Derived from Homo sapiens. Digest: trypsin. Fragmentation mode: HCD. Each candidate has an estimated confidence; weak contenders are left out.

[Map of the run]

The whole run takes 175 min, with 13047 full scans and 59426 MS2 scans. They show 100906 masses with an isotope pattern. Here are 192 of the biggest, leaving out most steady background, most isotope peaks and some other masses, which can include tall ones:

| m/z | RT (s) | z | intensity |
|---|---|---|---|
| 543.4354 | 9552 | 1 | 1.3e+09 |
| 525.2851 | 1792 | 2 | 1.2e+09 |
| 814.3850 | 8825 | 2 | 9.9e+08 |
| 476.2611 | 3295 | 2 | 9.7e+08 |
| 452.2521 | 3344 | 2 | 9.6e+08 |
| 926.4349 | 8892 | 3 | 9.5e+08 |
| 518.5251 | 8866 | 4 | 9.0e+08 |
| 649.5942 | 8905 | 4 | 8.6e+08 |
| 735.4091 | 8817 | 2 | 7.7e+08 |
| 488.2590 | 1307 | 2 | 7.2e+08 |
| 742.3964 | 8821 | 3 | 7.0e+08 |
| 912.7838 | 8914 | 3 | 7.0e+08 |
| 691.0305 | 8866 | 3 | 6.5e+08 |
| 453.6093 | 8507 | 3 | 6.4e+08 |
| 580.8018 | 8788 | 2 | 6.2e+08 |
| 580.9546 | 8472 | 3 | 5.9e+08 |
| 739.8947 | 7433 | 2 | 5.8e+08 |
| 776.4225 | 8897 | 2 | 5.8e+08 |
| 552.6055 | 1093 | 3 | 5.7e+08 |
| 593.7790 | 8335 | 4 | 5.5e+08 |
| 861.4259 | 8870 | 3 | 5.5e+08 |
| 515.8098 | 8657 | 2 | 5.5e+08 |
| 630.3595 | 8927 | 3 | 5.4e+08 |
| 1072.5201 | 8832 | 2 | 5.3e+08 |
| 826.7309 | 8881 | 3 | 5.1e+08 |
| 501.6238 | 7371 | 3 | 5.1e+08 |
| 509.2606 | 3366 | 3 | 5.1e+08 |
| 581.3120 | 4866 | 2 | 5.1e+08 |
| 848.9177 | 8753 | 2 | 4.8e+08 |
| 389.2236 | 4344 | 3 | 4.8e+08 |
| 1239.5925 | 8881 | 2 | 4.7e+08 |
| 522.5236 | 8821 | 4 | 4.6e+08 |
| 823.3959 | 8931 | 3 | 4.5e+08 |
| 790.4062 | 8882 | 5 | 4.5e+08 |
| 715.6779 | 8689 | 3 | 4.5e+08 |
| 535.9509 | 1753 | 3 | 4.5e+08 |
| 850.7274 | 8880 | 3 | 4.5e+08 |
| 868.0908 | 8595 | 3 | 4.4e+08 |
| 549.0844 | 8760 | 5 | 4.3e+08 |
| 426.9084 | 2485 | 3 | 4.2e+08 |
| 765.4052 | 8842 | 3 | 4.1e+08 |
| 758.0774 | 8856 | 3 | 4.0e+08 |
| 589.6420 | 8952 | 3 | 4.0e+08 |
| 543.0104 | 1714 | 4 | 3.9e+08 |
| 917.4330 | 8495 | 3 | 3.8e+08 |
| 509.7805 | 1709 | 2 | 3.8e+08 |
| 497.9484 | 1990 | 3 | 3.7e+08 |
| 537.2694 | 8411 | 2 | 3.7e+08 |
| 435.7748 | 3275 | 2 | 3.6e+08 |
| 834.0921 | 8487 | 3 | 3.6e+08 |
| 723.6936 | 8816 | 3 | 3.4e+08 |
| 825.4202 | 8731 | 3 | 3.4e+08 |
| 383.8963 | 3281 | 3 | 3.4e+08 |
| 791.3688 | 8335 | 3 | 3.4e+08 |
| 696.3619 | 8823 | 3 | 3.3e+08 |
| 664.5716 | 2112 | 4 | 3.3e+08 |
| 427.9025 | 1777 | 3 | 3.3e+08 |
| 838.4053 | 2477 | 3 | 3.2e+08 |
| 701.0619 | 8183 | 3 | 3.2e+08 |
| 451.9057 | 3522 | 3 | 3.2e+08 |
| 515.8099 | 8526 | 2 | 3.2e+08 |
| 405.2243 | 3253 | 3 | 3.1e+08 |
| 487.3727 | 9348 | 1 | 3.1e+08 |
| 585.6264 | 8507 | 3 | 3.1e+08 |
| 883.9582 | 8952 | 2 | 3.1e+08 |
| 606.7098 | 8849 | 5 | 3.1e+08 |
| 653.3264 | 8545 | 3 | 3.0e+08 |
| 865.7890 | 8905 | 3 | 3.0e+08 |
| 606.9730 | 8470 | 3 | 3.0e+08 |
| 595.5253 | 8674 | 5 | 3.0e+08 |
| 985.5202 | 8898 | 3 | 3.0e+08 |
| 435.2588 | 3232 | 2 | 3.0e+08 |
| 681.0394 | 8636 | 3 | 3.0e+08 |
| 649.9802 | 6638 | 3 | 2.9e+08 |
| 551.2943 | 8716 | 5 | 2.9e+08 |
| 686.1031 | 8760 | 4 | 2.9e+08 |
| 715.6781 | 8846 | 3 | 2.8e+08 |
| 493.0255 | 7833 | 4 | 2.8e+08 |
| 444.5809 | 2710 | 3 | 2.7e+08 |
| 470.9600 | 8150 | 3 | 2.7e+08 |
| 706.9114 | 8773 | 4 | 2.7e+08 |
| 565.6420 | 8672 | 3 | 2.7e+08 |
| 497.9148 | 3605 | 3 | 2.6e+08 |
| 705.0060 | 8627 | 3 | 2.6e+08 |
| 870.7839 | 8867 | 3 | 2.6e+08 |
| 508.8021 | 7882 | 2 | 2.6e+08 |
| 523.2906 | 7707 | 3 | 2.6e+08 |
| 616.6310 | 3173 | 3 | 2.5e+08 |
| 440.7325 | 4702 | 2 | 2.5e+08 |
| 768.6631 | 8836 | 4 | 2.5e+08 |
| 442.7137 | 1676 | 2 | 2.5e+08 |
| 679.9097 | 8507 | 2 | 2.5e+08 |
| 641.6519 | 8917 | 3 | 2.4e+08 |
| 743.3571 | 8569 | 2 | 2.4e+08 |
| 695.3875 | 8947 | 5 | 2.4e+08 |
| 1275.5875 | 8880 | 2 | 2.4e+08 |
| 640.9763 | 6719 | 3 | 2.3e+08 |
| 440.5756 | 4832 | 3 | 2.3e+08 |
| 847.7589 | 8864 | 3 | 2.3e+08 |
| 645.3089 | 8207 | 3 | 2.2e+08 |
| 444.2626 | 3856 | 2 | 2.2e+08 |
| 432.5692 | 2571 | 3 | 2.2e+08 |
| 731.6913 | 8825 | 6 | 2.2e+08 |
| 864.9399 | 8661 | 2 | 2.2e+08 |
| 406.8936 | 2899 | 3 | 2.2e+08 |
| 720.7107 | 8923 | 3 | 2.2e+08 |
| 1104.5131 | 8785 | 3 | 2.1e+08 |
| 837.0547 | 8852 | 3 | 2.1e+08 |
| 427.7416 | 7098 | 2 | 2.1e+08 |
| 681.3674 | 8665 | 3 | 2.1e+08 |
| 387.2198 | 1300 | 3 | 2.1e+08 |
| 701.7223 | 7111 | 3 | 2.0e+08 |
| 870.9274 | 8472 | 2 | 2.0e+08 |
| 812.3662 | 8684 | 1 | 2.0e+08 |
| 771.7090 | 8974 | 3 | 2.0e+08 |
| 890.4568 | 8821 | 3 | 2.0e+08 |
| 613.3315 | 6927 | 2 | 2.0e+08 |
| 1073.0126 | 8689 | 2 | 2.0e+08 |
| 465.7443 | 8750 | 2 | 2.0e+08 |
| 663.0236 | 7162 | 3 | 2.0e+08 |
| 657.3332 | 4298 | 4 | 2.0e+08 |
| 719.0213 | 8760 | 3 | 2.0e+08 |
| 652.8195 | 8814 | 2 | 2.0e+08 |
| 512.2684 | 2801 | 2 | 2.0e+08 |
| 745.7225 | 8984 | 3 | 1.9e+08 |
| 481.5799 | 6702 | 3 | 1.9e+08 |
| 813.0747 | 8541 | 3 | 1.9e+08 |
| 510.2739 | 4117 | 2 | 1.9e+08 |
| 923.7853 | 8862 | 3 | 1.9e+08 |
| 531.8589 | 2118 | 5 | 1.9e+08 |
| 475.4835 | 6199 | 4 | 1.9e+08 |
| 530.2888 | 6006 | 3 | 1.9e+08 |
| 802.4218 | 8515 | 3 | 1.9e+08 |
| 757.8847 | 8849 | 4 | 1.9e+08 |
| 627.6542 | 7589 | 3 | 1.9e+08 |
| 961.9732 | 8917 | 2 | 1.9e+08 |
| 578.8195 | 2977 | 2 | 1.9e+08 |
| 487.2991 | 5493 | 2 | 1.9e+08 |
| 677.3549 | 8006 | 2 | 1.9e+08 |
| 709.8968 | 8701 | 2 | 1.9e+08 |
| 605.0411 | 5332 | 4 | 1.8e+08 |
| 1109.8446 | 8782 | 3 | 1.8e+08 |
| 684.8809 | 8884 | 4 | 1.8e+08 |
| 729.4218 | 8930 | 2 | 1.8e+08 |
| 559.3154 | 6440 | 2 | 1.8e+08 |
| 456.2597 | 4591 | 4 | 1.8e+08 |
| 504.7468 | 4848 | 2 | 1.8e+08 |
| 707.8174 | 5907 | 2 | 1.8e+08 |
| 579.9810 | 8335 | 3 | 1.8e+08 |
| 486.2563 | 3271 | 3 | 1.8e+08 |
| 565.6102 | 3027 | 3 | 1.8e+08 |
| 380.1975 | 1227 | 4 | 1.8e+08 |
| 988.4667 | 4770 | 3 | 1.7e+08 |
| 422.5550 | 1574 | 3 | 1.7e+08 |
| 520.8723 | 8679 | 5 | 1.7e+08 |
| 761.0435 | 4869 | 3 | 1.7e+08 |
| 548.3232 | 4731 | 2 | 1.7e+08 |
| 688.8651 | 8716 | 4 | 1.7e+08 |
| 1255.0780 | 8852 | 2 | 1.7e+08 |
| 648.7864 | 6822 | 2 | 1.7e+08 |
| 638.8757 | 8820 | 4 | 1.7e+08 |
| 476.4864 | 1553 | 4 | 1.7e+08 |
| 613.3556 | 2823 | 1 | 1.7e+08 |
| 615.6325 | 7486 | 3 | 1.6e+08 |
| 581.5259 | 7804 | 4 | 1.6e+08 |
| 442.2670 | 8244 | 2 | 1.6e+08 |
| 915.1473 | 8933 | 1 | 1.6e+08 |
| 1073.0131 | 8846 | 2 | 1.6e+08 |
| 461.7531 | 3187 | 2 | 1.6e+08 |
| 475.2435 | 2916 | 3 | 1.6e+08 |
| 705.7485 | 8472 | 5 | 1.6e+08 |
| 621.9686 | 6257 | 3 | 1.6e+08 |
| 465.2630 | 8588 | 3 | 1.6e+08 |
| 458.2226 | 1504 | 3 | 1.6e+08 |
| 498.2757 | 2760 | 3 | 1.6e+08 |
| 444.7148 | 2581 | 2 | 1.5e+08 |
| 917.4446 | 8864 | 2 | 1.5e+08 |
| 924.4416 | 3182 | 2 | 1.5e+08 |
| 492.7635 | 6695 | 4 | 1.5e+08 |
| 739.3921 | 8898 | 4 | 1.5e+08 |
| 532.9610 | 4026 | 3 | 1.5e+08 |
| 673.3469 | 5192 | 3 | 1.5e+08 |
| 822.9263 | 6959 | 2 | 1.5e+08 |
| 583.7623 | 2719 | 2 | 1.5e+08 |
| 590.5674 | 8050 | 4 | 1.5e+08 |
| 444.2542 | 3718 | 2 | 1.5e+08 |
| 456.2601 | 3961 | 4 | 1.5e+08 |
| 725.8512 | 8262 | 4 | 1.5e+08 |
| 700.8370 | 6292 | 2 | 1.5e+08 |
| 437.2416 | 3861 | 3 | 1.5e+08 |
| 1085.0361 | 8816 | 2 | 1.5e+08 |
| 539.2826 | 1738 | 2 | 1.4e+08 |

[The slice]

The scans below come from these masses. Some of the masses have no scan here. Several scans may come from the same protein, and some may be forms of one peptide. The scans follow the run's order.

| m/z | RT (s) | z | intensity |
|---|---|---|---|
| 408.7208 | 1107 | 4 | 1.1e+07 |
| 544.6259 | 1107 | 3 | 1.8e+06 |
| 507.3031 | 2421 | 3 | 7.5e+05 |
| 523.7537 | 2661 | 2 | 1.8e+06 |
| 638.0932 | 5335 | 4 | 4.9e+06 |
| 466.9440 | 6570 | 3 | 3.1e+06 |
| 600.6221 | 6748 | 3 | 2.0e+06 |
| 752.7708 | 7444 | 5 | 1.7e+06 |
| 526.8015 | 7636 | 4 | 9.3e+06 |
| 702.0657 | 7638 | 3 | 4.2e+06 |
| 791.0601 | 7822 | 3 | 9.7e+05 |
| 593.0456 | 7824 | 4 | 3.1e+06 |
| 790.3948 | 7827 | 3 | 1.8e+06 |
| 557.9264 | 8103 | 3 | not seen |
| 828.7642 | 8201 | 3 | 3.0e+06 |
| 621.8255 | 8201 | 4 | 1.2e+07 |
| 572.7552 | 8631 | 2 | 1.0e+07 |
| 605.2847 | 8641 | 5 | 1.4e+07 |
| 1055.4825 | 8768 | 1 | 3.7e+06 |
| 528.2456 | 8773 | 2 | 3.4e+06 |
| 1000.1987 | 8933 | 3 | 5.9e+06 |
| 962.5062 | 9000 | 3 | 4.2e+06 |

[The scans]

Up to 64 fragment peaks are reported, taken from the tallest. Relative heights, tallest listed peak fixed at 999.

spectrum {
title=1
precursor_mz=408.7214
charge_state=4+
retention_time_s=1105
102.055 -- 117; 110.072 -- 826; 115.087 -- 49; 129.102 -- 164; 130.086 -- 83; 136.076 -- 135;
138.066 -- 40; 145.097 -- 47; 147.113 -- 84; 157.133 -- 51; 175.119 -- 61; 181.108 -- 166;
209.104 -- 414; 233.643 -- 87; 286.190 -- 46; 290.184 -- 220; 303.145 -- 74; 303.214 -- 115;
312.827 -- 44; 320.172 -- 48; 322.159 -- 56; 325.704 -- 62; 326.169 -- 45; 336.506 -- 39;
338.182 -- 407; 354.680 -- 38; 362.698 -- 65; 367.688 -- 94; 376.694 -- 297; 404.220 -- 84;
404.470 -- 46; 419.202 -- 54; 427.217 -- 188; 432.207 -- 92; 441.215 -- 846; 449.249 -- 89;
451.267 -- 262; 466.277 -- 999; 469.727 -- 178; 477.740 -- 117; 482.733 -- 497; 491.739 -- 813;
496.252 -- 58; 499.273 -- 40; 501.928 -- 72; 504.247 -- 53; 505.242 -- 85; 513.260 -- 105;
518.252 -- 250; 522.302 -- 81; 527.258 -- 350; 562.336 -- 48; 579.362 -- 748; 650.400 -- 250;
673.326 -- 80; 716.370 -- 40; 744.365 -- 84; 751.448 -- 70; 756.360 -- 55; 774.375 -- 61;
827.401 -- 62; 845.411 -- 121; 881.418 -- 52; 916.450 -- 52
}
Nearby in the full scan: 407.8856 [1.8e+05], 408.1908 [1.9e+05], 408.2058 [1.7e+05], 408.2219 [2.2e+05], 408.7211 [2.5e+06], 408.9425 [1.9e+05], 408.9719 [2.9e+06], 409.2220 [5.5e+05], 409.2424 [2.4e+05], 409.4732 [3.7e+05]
Peak assignments:
* 147.113 = y1 +K
* 303.214 = y2 +R
* 466.277 = y3 +Y
* 233.643 = y3²⁺
* 579.362 = y4 +L
* 290.184 = y4²⁺
* 650.400 = y5 +A
* 325.704 = y5²⁺
* 751.448 = y6 +T
* 209.104 = b2 +HA
* 326.169 = b6²⁺
* 376.694 = b7²⁺ +T
* 881.418 = b8 +E
* 441.215 = b8²⁺
* 491.739 = b9²⁺ +T
* 527.258 = b10²⁺ +A
* 129.102 = y1-H2O
* 130.086 = y1-NH3
* 286.190 = y2-NH3
* 449.249 = y3-NH3
* 562.336 = y4-NH3
* 367.688 = b7-H2O²⁺
* 432.207 = b8-H2O²⁺
* 482.733 = b9-H2O²⁺
* 518.252 = b10-H2O²⁺
* 181.108 = a2
* 404.220 = precursor-H2O⁴⁺
* 320.172 = int. YR
* 102.055 = imm E
* 110.072 = imm H
* 136.076 = imm Y
* 404.470 = precursor-H2O⁴⁺ iso1
Possible peptides:
1. HAAQRSTETALYRK | 99%

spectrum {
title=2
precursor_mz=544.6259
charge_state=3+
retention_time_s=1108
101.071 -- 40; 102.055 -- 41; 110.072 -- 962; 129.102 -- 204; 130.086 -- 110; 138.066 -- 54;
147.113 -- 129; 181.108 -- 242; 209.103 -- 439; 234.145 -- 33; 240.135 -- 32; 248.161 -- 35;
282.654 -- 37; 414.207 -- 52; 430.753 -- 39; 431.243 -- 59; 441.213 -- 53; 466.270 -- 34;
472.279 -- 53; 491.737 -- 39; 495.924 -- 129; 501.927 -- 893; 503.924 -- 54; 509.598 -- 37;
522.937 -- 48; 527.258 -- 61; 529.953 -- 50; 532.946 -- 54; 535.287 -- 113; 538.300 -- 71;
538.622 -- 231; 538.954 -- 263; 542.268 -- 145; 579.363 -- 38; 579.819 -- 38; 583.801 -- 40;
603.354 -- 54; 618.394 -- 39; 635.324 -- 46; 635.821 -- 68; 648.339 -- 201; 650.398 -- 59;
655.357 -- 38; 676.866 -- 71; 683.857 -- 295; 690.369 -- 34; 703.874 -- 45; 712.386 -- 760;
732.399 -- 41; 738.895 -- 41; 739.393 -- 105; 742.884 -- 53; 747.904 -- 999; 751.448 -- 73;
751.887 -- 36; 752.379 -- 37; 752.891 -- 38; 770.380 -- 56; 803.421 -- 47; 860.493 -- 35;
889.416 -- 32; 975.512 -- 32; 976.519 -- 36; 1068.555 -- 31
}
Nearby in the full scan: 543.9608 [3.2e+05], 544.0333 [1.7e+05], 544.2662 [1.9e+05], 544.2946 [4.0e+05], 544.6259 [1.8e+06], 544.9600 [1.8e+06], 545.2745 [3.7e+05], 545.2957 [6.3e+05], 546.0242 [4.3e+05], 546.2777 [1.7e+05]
Same neutral mass as scan 1, in a different charge state and at about the same time. The peaks in common include scan 1's b8²⁺, b9²⁺, b10²⁺, y1, y3, y4, y5 and y6.
Peak assignments:
* 147.113 = y1 +K
* 466.270 = y3 +YR
* 579.363 = y4 +L
* 650.398 = y5 +A
* 751.448 = y6 +T
* 1068.555 = y9 +STE
* 676.866 = y11²⁺ +QR
* 712.386 = y12²⁺ +A
* 747.904 = y13²⁺ +A
* 209.103 = b2 +HA
* 282.654 = b5²⁺ +AQR
* 752.379 = b7 +ST
* 441.213 = b8²⁺ +E
* 491.737 = b9²⁺ +T
* 527.258 = b10²⁺ +A
* 583.801 = b11²⁺ +L
* 129.102 = y1-H2O
* 130.086 = y1-NH3
* 703.874 = y12-NH3²⁺
* 738.895 = y13-H2O²⁺
* 739.393 = y13-NH3²⁺
* 181.108 = a2
* 538.622 = precursor-H2O³⁺
* 538.954 = precursor-NH3³⁺
* 101.071 = imm Q
* 102.055 = imm E
* 110.072 = imm H
Possible peptides:
1. HAAQRSTETALYRK | 99%

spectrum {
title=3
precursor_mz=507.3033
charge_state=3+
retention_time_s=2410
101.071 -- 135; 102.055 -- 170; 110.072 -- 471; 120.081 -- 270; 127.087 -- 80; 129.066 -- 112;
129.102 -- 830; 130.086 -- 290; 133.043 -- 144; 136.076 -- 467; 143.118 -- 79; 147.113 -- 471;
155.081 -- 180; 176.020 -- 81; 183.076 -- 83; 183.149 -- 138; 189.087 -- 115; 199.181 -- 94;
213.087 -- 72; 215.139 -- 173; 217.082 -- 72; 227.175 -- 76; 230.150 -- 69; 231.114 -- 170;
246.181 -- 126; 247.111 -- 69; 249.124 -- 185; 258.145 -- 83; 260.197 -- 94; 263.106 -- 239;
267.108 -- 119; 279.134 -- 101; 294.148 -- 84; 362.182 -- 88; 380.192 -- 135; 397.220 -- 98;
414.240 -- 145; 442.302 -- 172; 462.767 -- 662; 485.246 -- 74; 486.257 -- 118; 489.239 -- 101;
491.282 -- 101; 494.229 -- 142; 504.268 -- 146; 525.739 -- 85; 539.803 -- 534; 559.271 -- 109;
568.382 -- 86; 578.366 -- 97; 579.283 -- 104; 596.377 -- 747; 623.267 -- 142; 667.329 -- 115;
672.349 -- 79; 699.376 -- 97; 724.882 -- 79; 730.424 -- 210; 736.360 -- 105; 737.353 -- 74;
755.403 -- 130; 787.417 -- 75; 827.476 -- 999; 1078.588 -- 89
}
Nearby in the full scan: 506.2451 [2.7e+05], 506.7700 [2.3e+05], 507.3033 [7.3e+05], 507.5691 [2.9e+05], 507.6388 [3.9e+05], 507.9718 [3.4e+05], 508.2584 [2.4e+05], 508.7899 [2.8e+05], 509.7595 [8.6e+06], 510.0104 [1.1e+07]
Peak assignments:
* 147.113 = y1 +K
* 246.181 = y2 +V
* 730.424 = y7
* 827.476 = y8 +P
* 414.240 = y8²⁺
* 462.767 = y9²⁺ +P
* 491.282 = y10²⁺ +G
* 539.803 = y11²⁺ +P
* 230.150 = b2 +KT
* 442.302 = b4 +LV
* 596.377 = b6 +PG
* 129.102 = y1-H2O
* 130.086 = y1-NH3
* 578.366 = b6-H2O
* 568.382 = a6
* 485.246 = int. PGSSR
Possible peptides:
1. KTLVPGPPGSSRPVK | 99%

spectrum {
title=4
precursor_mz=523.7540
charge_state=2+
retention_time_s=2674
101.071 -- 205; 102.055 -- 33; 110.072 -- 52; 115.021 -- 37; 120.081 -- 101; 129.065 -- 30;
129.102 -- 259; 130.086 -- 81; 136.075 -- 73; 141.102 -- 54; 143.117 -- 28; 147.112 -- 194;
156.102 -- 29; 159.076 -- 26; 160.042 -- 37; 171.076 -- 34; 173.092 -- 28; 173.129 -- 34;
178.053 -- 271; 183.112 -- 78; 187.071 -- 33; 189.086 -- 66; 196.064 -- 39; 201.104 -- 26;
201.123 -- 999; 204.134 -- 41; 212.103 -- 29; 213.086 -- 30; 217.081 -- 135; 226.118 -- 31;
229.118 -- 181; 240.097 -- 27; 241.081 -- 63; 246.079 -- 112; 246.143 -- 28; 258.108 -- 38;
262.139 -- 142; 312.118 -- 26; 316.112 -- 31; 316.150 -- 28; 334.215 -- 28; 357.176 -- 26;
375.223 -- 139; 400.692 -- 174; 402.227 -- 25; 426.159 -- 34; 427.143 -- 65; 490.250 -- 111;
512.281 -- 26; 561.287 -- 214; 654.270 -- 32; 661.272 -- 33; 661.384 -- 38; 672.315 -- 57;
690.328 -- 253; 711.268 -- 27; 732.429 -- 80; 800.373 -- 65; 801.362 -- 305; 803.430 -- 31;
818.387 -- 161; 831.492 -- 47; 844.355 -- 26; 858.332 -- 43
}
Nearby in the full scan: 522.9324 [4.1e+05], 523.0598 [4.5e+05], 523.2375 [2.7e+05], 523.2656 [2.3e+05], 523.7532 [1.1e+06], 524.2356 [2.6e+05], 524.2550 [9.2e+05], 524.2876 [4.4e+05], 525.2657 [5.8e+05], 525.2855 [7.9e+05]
Peak assignments:
* 147.112 = y1 +K
* 262.139 = y2 +D
* 375.223 = y3 +L
* 490.250 = y4 +D
* 561.287 = y5 +A
* 690.328 = y6 +E
* 818.387 = y7 +Q
* 229.118 = b2 +DL
* 357.176 = b3 +Q
* 129.102 = y1-H2O
* 130.086 = y1-NH3
* 672.315 = y6-H2O
* 800.373 = y7-H2O
* 801.362 = y7-NH3
* 400.692 = y7-H2O²⁺
* 654.270 = b6-H2O
* 201.123 = a2
* 159.076 = int. AD-CO
* 187.071 = int. AD
* 240.097 = int. QE-H2O
* 258.108 = int. QE
* 316.112 = int. EAD
* 101.071 = imm Q
* 102.055 = imm E
Possible peptides:
1. DLQEADLDK | 99%

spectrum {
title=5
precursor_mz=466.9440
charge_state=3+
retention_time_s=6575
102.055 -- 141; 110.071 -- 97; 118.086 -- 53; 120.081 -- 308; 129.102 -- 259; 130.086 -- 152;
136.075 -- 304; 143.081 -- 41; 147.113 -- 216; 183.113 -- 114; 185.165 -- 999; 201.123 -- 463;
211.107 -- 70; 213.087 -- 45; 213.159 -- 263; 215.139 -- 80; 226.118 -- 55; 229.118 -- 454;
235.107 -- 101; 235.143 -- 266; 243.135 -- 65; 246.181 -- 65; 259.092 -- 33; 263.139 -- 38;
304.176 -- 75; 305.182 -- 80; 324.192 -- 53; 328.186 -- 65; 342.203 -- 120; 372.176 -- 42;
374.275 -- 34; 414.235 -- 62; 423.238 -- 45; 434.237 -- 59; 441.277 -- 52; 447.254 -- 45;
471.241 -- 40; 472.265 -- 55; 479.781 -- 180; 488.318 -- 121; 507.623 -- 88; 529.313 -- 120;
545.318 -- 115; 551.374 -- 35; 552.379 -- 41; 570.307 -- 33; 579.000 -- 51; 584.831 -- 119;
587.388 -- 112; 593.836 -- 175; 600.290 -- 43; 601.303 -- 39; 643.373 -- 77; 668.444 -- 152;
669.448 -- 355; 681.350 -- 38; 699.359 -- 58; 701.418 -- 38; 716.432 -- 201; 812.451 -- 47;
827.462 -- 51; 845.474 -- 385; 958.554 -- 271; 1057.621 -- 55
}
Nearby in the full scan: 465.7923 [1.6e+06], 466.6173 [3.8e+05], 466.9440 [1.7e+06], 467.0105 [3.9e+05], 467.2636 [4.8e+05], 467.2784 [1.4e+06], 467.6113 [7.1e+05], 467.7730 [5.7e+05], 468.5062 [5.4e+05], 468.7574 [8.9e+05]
Peak assignments:
* 147.113 = y1 +K
* 246.181 = y2 +V
* 374.275 = y3 +K
* 488.318 = y4 +N
* 587.388 = y5 +V
* 716.432 = y6 +E
* 845.474 = y7 +E
* 423.238 = y7²⁺
* 958.554 = y8 +I
* 479.781 = y8²⁺
* 1057.621 = y9 +V
* 529.313 = y9²⁺
* 593.836 = y10²⁺ +E
* 643.373 = y11²⁺ +V
* 213.159 = b2 +LV
* 342.203 = b3 +E
* 441.277 = b4 +V
* 812.451 = b7 +IEE
* 129.102 = y1-H2O
* 130.086 = y1-NH3
* 827.462 = y7-H2O
* 414.235 = y7-H2O²⁺
* 584.831 = y10-H2O²⁺
* 324.192 = b3-H2O
* 185.165 = a2
* 201.123 = int. VE-CO
* 211.107 = int. VE-H2O
* 215.139 = int. IE-CO
* 229.118 = int. VE
* 243.135 = int. IE
* 259.092 = int. EE
* 328.186 = int. VEV
* 372.176 = int. IEE
* 471.241 = int. EVIE
* 102.055 = imm E
Possible peptides:
1. LVEVIEEVNKVK | 99%

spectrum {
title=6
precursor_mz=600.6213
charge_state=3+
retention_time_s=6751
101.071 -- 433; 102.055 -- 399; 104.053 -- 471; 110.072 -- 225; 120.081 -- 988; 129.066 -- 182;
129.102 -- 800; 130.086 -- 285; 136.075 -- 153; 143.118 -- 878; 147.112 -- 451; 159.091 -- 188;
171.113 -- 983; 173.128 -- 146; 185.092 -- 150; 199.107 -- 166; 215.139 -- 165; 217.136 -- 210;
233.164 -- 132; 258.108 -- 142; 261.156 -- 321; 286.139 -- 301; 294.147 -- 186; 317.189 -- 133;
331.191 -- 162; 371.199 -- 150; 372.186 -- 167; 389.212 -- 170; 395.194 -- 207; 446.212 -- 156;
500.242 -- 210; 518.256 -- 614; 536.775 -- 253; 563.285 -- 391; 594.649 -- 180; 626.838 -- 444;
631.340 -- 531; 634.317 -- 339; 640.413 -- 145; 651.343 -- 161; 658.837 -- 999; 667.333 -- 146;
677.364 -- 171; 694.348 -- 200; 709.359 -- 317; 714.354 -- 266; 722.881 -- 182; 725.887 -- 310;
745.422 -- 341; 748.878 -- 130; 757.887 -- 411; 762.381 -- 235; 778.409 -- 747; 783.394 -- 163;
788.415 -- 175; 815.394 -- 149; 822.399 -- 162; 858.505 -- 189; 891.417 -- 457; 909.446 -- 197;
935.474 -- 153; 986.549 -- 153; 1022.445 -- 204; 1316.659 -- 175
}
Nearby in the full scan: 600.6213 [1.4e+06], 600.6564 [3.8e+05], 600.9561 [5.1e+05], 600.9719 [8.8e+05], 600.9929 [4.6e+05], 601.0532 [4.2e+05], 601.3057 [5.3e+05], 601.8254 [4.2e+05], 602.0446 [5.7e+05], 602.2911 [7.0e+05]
Peak assignments:
* 147.112 = y1 +K
* 261.156 = y2 +N
* 389.212 = y3 +Q
* 518.256 = y4 +E
* 631.340 = y5 +I
* 778.409 = y6 +F
* 909.446 = y7 +M
* 563.285 = b5
* 634.317 = b6 +A
* 762.381 = b7 +Q
* 891.417 = b8 +E
* 446.212 = b8²⁺
* 1022.445 = b9 +M
* 129.102 = y1-H2O
* 130.086 = y1-NH3
* 372.186 = y3-NH3
* 500.242 = y4-H2O
* 101.071 = imm Q
* 102.055 = imm E
* 104.053 = imm M
* 120.081 = imm F
Possible peptides:
1. KAESFAQEMFIEQNK | 90%

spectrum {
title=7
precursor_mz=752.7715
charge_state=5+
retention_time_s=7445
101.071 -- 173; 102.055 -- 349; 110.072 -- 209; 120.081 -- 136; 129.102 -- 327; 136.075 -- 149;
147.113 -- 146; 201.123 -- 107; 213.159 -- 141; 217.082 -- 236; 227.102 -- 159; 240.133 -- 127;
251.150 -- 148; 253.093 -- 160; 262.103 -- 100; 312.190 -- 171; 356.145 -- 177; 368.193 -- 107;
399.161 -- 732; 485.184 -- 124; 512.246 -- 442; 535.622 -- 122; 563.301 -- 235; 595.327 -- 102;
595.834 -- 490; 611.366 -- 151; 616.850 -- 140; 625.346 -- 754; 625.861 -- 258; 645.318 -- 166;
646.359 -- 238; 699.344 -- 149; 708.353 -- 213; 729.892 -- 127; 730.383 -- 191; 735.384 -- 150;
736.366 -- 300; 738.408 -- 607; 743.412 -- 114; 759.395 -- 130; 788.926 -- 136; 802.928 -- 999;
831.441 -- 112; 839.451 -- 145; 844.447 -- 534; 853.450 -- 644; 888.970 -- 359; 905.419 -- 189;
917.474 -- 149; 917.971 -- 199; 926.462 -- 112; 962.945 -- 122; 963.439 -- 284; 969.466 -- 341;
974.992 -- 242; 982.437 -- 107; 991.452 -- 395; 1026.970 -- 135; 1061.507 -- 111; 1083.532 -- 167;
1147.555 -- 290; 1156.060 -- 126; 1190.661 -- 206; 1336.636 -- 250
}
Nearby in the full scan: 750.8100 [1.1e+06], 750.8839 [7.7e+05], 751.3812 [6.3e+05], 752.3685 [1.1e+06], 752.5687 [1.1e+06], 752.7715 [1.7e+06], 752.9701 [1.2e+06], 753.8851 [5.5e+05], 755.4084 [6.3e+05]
Peak assignments: nothing assigned
Possible peptides: none found

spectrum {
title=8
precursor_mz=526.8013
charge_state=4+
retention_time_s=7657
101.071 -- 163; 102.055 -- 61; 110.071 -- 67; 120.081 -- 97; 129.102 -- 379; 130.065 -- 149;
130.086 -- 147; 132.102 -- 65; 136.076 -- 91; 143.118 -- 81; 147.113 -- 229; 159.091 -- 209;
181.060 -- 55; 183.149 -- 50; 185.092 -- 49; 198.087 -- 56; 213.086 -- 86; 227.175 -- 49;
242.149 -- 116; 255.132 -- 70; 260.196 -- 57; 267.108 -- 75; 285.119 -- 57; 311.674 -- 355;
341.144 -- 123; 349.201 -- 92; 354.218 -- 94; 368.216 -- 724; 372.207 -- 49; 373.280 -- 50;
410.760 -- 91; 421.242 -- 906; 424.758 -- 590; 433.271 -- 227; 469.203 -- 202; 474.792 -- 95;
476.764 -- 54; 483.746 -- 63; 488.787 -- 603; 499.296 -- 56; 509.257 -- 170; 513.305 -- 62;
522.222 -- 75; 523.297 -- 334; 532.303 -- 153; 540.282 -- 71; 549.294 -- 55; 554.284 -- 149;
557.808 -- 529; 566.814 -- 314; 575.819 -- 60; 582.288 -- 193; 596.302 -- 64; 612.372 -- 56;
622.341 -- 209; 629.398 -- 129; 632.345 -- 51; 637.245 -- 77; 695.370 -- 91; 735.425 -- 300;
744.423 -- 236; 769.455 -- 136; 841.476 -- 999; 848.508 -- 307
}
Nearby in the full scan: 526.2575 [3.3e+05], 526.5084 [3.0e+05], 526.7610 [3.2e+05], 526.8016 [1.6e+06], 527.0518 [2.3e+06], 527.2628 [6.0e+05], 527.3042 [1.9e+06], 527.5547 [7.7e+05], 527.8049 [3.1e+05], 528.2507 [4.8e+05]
Peak assignments:
* 147.113 = y1 +K
* 260.196 = y2 +L
* 373.280 = y3 +L
* 629.398 = y5 +QQ
* 744.423 = y6 +D
* 841.476 = y7 +P
* 421.242 = y7²⁺
* 509.257 = b4
* 255.132 = b4²⁺
* 622.341 = b5 +L
* 311.674 = b5²⁺
* 735.425 = b6 +L
* 368.216 = b6²⁺
* 848.508 = b7 +L
* 424.758 = b7²⁺
* 488.787 = b8²⁺ +Q
* 532.303 = b9²⁺ +S
* 575.819 = b10²⁺ +S
* 129.102 = y1-H2O
* 130.086 = y1-NH3
* 612.372 = y5-NH3
* 523.297 = b9-H2O²⁺
* 566.814 = b10-H2O²⁺
* 185.092 = int. PD-CO
* 213.086 = int. PD
* 227.175 = int. LL
* 242.149 = int. LQ
* 341.144 = int. PDQ
* 469.203 = int. PDQQ
* 582.288 = int. PDQQL
* 695.370 = int. PDQQLL
* 101.071 = imm Q
* 110.071 = imm H
Possible peptides:
1. RQSHLLLQSSIPDQQLLK | 99%

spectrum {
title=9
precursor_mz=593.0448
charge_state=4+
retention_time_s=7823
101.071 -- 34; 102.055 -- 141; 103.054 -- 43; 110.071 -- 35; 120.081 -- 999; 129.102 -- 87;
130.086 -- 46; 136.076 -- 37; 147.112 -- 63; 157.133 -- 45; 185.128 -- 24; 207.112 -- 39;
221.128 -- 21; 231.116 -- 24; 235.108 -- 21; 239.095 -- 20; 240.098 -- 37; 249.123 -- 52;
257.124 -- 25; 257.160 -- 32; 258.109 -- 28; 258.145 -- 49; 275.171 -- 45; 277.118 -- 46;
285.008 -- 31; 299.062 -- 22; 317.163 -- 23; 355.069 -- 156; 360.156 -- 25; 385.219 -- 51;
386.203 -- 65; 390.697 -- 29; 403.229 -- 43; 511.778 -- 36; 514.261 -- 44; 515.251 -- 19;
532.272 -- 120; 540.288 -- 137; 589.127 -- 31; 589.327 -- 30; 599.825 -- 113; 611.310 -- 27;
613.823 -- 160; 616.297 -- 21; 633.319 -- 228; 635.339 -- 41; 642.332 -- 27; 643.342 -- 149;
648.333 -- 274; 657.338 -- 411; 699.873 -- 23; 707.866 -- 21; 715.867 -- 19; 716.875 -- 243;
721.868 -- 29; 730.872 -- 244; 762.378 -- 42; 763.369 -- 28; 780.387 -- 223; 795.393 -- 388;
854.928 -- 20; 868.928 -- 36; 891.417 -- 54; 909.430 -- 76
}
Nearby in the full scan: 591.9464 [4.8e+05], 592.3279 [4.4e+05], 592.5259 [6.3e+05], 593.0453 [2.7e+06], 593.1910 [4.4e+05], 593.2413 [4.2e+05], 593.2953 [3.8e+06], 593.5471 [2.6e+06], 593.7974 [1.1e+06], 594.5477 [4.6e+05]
Peak assignments:
* 147.112 = y1 +K
* 275.171 = y2 +Q
* 403.229 = y3 +Q
* 532.272 = y4 +E
* 633.319 = y5 +T
* 317.163 = y5²⁺
* 780.387 = y6 +F
* 390.697 = y6²⁺
* 909.430 = y7 +E
* 511.778 = b9²⁺
* 540.288 = b10²⁺ +G
* 613.823 = b11²⁺ +F
* 657.338 = b12²⁺ +S
* 730.872 = b13²⁺ +F
* 795.393 = b14²⁺ +E
* 868.928 = b15²⁺ +F
* 129.102 = y1-H2O
* 130.086 = y1-NH3
* 257.160 = y2-H2O
* 258.145 = y2-NH3
* 385.219 = y3-H2O
* 386.203 = y3-NH3
* 514.261 = y4-H2O
* 515.251 = y4-NH3
* 616.297 = y5-NH3
* 762.378 = y6-H2O
* 891.417 = y7-H2O
* 648.333 = b12-H2O²⁺
* 721.868 = b13-H2O²⁺
* 207.112 = int. FS-CO
* 221.128 = int. FT-CO
* 235.108 = int. FS
* 240.098 = int. EQ-H2O
* 249.123 = int. FT
* 257.124 = int. QQ
* 258.109 = int. EQ
* 277.118 = int. FE
* 101.071 = imm Q
* 102.055 = imm E
* 120.081 = imm F
Possible peptides:
1. ANRQREPGLGFSFEFTEQQK | 99%

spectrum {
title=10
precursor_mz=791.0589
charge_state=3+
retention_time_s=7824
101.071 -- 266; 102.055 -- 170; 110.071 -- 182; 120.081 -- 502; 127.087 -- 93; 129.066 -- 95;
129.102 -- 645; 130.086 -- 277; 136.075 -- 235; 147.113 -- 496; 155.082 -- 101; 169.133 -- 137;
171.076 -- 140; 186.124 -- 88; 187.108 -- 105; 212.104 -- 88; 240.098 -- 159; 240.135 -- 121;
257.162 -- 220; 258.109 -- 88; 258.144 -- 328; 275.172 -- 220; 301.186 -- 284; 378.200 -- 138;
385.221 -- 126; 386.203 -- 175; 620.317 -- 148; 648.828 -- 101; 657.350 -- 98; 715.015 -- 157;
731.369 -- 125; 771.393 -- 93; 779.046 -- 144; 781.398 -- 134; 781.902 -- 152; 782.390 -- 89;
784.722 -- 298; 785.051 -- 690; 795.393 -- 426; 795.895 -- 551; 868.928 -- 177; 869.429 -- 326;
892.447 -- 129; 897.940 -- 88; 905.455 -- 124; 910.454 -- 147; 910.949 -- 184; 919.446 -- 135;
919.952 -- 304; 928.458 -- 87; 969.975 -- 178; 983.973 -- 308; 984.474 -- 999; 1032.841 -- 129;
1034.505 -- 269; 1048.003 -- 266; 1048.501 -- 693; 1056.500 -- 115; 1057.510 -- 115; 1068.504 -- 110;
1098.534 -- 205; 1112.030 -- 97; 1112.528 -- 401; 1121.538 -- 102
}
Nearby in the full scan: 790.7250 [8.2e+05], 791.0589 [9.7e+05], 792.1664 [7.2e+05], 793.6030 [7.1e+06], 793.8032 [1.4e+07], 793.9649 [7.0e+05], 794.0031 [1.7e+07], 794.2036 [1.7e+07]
Peak assignments:
* 147.113 = y1 +K
* 275.172 = y2 +Q
* 1056.500 = y8
* 378.200 = b6²⁺
* 795.393 = b14²⁺
* 868.928 = b15²⁺ +F
* 919.446 = b16²⁺ +T
* 983.973 = b17²⁺ +E
* 1048.003 = b18²⁺ +Q
* 1112.030 = b19²⁺ +Q
* 129.102 = y1-H2O
* 130.086 = y1-NH3
* 257.162 = y2-H2O
* 258.144 = y2-NH3
* 385.221 = y3-H2O
* 386.203 = y3-NH3
* 648.828 = b12-NH3²⁺
* 910.454 = b16-H2O²⁺
* 784.722 = precursor-NH3³⁺
* 101.071 = imm Q
* 102.055 = imm E
* 120.081 = imm F
* 785.051 = precursor-NH3³⁺ iso1
* 795.895 = b14²⁺ iso1
* 869.429 = b15²⁺ iso1
* 910.949 = b16-H2O²⁺ iso1
* 919.952 = b16²⁺ iso1
* 984.474 = b17²⁺ iso1
* 1048.501 = b18²⁺ iso1
* 1057.510 = y8 iso1
* 1112.528 = b19²⁺ iso1
Possible peptides:
1. ANRQREPGLGFSFEFTEQQK picked at isotope +2 | 90%

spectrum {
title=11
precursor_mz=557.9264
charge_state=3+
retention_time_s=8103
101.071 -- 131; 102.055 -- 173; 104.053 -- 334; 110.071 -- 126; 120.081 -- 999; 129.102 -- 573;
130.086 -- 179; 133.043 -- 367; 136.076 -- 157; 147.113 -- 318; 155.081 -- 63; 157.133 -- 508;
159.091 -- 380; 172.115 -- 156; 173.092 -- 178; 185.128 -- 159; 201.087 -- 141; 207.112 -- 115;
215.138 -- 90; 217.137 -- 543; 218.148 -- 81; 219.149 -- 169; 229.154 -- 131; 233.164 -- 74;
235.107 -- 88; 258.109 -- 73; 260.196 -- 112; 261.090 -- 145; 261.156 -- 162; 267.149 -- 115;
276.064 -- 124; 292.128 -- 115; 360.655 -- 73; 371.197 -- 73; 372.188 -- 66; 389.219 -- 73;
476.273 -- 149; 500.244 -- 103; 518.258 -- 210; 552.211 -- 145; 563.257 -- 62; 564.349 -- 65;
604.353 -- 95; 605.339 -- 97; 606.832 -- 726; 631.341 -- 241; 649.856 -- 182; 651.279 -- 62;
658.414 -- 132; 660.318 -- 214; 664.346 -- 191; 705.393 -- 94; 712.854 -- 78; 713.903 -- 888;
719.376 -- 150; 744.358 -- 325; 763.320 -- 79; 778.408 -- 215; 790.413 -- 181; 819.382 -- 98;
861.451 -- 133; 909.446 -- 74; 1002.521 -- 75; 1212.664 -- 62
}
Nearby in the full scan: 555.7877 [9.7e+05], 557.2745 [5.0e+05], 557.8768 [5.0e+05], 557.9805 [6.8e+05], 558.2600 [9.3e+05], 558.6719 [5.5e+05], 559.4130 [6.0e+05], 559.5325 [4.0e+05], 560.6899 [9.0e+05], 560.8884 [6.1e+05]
Relative to scan 6, the neutral mass is about 128.08 Da lighter. The peaks in common include scan 6's y1, y2, y4, y5, y6 and y7. Shifted by that mass: that scan's b8 to 763.320 (b7 here).
Peak assignments:
* 147.113 = y1 +K
* 261.156 = y2 +N
* 518.258 = y4 +EQ
* 631.341 = y5 +I
* 778.408 = y6 +F
* 909.446 = y7 +M
* 201.087 = b2 +AE
* 763.320 = b7
* 129.102 = y1-H2O
* 130.086 = y1-NH3
* 372.188 = y3-NH3
* 500.244 = y4-H2O
* 173.092 = a2
* 101.071 = imm Q
* 102.055 = imm E
* 104.053 = imm M
* 120.081 = imm F
Possible peptides:
1. AESFAQEMFIEQNK | 99%
Looks chimeric with: MEYQVC(+57.02)AADMNVLK/3 at m/z 557.92, with y2 260.196, b2 261.090, b4 552.211, b5 651.279, y6 719.376, y7 790.413, y8 861.451

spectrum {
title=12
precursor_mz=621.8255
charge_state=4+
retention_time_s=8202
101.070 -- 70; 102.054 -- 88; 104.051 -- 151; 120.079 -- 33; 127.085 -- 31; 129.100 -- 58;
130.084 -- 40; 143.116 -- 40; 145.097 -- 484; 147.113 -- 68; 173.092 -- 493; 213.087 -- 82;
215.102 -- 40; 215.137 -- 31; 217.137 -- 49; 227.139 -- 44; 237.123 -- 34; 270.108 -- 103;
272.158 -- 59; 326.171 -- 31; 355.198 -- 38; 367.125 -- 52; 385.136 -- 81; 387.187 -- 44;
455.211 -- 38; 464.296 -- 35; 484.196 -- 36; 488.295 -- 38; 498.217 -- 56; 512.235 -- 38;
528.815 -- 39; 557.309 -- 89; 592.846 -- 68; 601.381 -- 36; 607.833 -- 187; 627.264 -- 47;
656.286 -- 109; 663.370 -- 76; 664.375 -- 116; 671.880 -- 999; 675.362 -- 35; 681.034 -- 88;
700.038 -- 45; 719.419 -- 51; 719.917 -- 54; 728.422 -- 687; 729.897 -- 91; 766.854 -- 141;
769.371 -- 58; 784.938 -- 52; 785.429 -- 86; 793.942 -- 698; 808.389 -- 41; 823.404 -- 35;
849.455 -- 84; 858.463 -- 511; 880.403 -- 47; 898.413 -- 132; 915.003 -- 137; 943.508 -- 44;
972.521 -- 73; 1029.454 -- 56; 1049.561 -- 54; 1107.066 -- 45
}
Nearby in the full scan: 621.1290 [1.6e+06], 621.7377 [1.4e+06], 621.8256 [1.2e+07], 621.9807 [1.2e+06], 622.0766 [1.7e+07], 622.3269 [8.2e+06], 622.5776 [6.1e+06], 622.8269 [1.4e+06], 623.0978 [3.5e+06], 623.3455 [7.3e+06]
Peak assignments:
* 147.113 = y1 +K
* 488.295 = y4 +ANR
* 601.381 = y5 +L
* 464.296 = y8²⁺ +RVA
* 528.815 = y9²⁺ +E
* 592.846 = y10²⁺ +Q
* 671.880 = y12²⁺ +TG
* 728.422 = y13²⁺ +L
* 793.942 = y14²⁺ +M
* 858.463 = y15²⁺ +E
* 915.003 = y16²⁺ +L
* 972.521 = y17²⁺ +D
* 681.034 = y18³⁺ +P
* 1049.561 = y19²⁺ +G
* 700.038 = y19³⁺
* 1107.066 = y20²⁺ +D
* 173.092 = b2 +TA
* 272.158 = b3 +V
* 387.187 = b4 +D
* 656.286 = b7 +GPD
* 769.371 = b8 +L
* 898.413 = b9 +E
* 1029.454 = b10 +M
* 129.100 = y1-H2O
* 130.084 = y1-NH3
* 663.370 = y12-NH3²⁺
* 719.419 = y13-H2O²⁺
* 784.938 = y14-H2O²⁺
* 785.429 = y14-NH3²⁺
* 849.455 = y15-H2O²⁺
* 880.403 = b9-H2O
* 145.097 = a2
* 213.087 = int. PD
* 215.102 = int. VD
* 215.137 = int. LT
* 270.108 = int. DGP
* 326.171 = int. PDL
* 385.136 = int. DGPD
* 455.211 = int. PDLE
* 101.070 = imm Q
* 102.054 = imm E
* 104.051 = imm M
* 719.917 = y13-H2O²⁺ iso1
Possible peptides:
1. TAVDGPDLEMLTGQERVALANRK | 99%

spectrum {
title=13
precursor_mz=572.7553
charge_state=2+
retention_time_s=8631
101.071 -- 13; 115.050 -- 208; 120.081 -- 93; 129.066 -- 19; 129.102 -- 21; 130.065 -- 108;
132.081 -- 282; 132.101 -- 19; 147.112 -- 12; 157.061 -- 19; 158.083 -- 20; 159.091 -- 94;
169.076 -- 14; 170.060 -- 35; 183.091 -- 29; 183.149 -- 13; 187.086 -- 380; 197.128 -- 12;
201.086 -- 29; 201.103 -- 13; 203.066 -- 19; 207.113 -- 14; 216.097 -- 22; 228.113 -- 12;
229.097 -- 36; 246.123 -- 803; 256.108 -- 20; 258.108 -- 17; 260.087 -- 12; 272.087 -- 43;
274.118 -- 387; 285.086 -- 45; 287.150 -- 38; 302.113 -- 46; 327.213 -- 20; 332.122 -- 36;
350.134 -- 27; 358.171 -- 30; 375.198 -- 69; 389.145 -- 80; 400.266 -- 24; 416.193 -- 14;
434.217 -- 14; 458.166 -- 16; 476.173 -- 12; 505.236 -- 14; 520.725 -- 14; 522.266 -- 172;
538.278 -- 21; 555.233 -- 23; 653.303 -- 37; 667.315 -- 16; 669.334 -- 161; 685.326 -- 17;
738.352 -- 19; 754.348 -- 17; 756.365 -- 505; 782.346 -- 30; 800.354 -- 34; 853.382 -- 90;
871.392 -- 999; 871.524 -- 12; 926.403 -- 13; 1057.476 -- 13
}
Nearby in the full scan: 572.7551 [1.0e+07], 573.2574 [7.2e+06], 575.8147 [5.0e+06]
Peak assignments:
* 375.198 = y3 +REA
* 522.266 = y4 +F
* 669.334 = y5 +F
* 756.365 = y6 +S
* 871.392 = y7 +D
* 1057.476 = y8 +W
* 274.118 = b2 +SW
* 389.145 = b3 +D
* 476.173 = b4 +S
* 201.086 = y2-H2O
* 358.171 = y3-NH3
* 505.236 = y4-NH3
* 738.352 = y6-H2O
* 853.382 = y7-H2O
* 520.725 = y8-NH3²⁺
* 256.108 = b2-H2O
* 458.166 = b4-H2O
* 246.123 = a2
* 203.066 = int. DS
* 302.113 = int. WD
* 332.122 = int. DSF-H2O
* 350.134 = int. DSF
* 538.278 = int. SFFR
* 120.081 = imm F
* 159.091 = imm W
Possible peptides:
1. SWDSFFREA | 99%

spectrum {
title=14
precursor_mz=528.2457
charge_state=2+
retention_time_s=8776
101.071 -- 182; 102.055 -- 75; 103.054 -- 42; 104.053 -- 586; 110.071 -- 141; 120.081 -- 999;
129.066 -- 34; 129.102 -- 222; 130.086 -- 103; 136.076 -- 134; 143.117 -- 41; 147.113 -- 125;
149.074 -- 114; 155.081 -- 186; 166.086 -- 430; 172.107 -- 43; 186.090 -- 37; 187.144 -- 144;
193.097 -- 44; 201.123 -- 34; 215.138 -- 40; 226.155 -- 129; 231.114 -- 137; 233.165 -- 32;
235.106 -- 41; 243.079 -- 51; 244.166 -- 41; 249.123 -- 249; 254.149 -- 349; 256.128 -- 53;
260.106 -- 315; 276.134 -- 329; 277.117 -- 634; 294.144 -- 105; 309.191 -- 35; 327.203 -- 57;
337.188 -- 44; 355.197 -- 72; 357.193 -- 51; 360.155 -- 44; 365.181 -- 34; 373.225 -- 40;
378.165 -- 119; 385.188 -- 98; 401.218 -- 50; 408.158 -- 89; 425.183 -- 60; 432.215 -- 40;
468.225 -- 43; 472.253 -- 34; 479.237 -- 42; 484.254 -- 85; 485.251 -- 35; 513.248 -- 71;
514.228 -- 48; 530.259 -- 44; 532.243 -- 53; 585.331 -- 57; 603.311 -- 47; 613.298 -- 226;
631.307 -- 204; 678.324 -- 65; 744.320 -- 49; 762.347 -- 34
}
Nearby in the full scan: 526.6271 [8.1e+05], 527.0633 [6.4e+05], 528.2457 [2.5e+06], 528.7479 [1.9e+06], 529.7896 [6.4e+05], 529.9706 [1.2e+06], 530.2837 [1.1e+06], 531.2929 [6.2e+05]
Peak assignments:
* 166.086 = y1 +F
* 294.144 = y2 +Q
* 425.183 = y3 +M
* 678.324 = y6 +PGV
* 277.117 = b2 +FE
* 378.165 = b3 +T
* 532.243 = b5 +PG
* 631.307 = b6 +V
* 762.347 = b7 +M
* 276.134 = y2-H2O
* 408.158 = y3-NH3
* 360.155 = b3-H2O
* 514.228 = b5-H2O
* 613.298 = b6-H2O
* 249.123 = a2
* 603.311 = a6
* 155.081 = int. PG
* 231.114 = int. VM
* 254.149 = int. PGV
* 256.128 = int. TPG
* 260.106 = int. MQ
* 355.197 = int. TPGV
* 385.188 = int. PGVM
* 513.248 = int. PGVMQ
* 101.071 = imm Q
* 102.055 = imm E
* 104.053 = imm M
* 120.081 = imm F
Possible peptides:
1. FETPGVMQF | 99%

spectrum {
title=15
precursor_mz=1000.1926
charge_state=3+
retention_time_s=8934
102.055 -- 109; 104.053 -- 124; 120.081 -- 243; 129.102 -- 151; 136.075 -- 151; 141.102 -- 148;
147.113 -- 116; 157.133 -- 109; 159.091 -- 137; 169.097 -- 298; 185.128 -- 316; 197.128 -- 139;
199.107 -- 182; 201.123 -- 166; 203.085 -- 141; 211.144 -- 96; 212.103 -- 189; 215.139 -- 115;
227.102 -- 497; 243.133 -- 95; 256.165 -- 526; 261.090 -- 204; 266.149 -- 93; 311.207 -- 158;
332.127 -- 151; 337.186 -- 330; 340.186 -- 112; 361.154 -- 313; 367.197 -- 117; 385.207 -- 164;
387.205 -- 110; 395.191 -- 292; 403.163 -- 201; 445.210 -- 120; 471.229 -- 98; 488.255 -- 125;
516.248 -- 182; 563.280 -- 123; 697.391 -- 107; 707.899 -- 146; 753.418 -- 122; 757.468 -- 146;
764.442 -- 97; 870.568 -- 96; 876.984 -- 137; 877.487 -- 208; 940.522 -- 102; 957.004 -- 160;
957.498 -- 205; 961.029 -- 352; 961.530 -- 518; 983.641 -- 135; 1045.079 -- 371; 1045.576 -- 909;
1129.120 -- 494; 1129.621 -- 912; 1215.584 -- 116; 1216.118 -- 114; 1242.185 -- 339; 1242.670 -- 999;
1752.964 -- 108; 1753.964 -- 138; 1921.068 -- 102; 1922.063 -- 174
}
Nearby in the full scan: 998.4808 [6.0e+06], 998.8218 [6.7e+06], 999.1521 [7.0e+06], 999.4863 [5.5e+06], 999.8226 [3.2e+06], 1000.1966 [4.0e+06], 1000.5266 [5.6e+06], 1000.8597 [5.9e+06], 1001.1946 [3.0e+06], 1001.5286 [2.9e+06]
Peak assignments:
* 147.113 = y1 +K
* 757.468 = y7
* 983.641 = y9 +IL
* 1752.964 = y15
* 876.984 = y15²⁺
* 1921.068 = y17 +PA
* 961.029 = y17²⁺
* 1045.079 = y19²⁺ +PA
* 1129.120 = y21²⁺ +PA
* 185.128 = b2 +LA
* 256.165 = b3 +A
* 387.205 = b4 +M
* 516.248 = b5 +E
* 129.102 = y1-H2O
* 157.133 = a2
* 488.255 = a5
* 266.149 = int. PAP
* 332.127 = int. AME
* 337.186 = int. PAPA
* 395.191 = int. PEPA
* 403.163 = int. AAME
* 563.280 = int. PEPAPA
* 102.055 = imm E
* 104.053 = imm M
* 159.091 = imm W
* 877.487 = y15²⁺ iso1
* 961.530 = y17²⁺ iso1
* 1045.576 = y19²⁺ iso1
* 1129.621 = y21²⁺ iso1
* 1753.964 = y15 iso1
* 1922.063 = y17 iso1
Possible peptides:
1. LAAMEPEPAPAPAPEEWLDILGNGLLRK | 90%

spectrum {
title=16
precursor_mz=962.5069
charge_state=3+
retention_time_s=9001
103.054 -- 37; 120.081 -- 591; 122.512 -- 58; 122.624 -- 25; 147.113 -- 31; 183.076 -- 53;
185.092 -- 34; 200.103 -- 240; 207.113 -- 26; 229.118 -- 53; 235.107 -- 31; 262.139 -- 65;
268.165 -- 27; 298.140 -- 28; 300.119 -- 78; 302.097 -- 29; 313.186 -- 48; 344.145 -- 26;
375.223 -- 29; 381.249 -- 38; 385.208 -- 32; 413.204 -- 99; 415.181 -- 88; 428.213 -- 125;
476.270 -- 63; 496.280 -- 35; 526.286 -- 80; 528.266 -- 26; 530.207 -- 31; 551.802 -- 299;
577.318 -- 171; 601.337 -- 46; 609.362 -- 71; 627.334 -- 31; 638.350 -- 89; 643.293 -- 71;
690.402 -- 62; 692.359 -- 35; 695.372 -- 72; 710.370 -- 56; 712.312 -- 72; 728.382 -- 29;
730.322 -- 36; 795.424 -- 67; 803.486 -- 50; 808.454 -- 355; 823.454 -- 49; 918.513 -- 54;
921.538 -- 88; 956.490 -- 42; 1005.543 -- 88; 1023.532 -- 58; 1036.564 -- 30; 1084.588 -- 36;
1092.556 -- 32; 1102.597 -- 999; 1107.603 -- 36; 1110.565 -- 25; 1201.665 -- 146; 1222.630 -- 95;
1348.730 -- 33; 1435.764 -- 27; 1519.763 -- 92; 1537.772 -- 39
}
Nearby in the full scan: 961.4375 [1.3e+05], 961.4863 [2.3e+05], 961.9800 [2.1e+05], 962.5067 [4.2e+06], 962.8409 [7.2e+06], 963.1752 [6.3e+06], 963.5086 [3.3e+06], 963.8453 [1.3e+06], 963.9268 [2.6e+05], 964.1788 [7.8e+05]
Peak assignments:
* 147.113 = y1 +K
* 262.139 = y2 +D
* 375.223 = y3 +I
* 476.270 = y4 +T
* 577.318 = y5 +T
* 690.402 = y6 +I
* 803.486 = y7 +L
* 918.513 = y8 +D
* 1005.543 = y9 +S
* 1102.597 = y10 +P
* 551.802 = y10²⁺
* 1201.665 = y11 +V
* 601.337 = y11²⁺
* 1348.730 = y12 +F
* 1435.764 = y13 +S
* 200.103 = b2 +AQ
* 313.186 = b3 +L
* 428.213 = b4 +D
* 638.350 = b6 +PL
* 695.372 = b7 +G
* 808.454 = b8 +I
* 921.538 = b9 +L
* 1036.564 = b10 +D
* 1107.603 = b11 +A
* 1222.630 = b12 +D
* 1537.772 = b15 +LDS
* 1084.588 = y10-H2O
* 183.076 = b2-NH3
* 1519.763 = b15-H2O
* 185.092 = int. PS
* 207.113 = int. SF-CO
* 229.118 = int. LD
* 235.107 = int. SF
* 268.165 = int. PLG
* 300.119 = int. PSD
* 302.097 = int. DAD
* 344.145 = int. DLD
* 381.249 = int. PLGI
* 413.204 = int. PSDL
* 415.181 = int. LDAD
* 526.286 = int. PSDLI
* 609.362 = int. PLGILD
* 627.334 = int. PSDLIT
* 120.081 = imm F
Possible peptides:
1. AQLDPLGILDADLDSFVPSDLITTIDK | 99%

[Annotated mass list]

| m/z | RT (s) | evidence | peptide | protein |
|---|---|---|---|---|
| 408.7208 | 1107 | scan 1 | HAAQRSTETALYRK | FKBP8 |
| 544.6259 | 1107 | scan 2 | HAAQRSTETALYRK | FKBP8 |
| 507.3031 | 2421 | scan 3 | KTLVPGPPGSSRPVK | FKBP8 |
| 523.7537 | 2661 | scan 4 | DLQEADLDK | OGDHL |
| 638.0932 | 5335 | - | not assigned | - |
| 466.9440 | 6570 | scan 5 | LVEVIEEVNKVK | SHTN1 |
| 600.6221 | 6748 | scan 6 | KAESFAQEMFIEQNK | SHTN1 |
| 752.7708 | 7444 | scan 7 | not assigned | - |
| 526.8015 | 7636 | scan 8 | RQSHLLLQSSIPDQQLLK | SHTN1 |
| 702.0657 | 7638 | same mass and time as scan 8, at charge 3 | RQSHLLLQSSIPDQQLLK | SHTN1 |
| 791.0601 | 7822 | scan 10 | ANRQREPGLGFSFEFTEQQK picked at isotope +2 | ACADM |
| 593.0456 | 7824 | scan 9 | ANRQREPGLGFSFEFTEQQK | ACADM |
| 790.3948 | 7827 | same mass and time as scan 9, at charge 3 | ANRQREPGLGFSFEFTEQQK | ACADM |
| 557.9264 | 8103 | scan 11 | AESFAQEMFIEQNK | SHTN1 |
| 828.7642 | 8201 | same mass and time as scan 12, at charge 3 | TAVDGPDLEMLTGQERVALANRK | FKBP8 |
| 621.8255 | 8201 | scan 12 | TAVDGPDLEMLTGQERVALANRK | FKBP8 |
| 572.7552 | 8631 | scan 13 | SWDSFFREA | OGDHL |
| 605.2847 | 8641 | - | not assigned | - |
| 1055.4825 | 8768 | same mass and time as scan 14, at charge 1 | FETPGVMQF | OGDHL |
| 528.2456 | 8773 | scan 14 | FETPGVMQF | OGDHL |
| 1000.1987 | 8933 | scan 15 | LAAMEPEPAPAPAPEEWLDILGNGLLRK | FKBP8 |
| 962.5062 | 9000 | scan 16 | AQLDPLGILDADLDSFVPSDLITTIDK | OGDHL |

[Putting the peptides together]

- Scans 1, 2, 3, 12 and 15: 4 peptides of Peptidyl-prolyl cis-trans isomerase FKBP8 (FKBP8, Q14318). These scans cover residues 77-119, 202-224 and 353-366 of its 412 residues.
- Scans 4, 13, 14 and 16: 4 peptides of 2-oxoglutarate dehydrogenase-like, mitochondrial (OGDHL, Q9ULD0). These scans cover residues 69-77, 132-158, 163-171 and 225-233 of its 1010 residues.
- Scans 5, 6, 8 and 11: 4 peptides of Shootin-1 (SHTN1, A0MZ66). These scans cover residues 172-183, 230-244 and 247-264 of its 631 residues.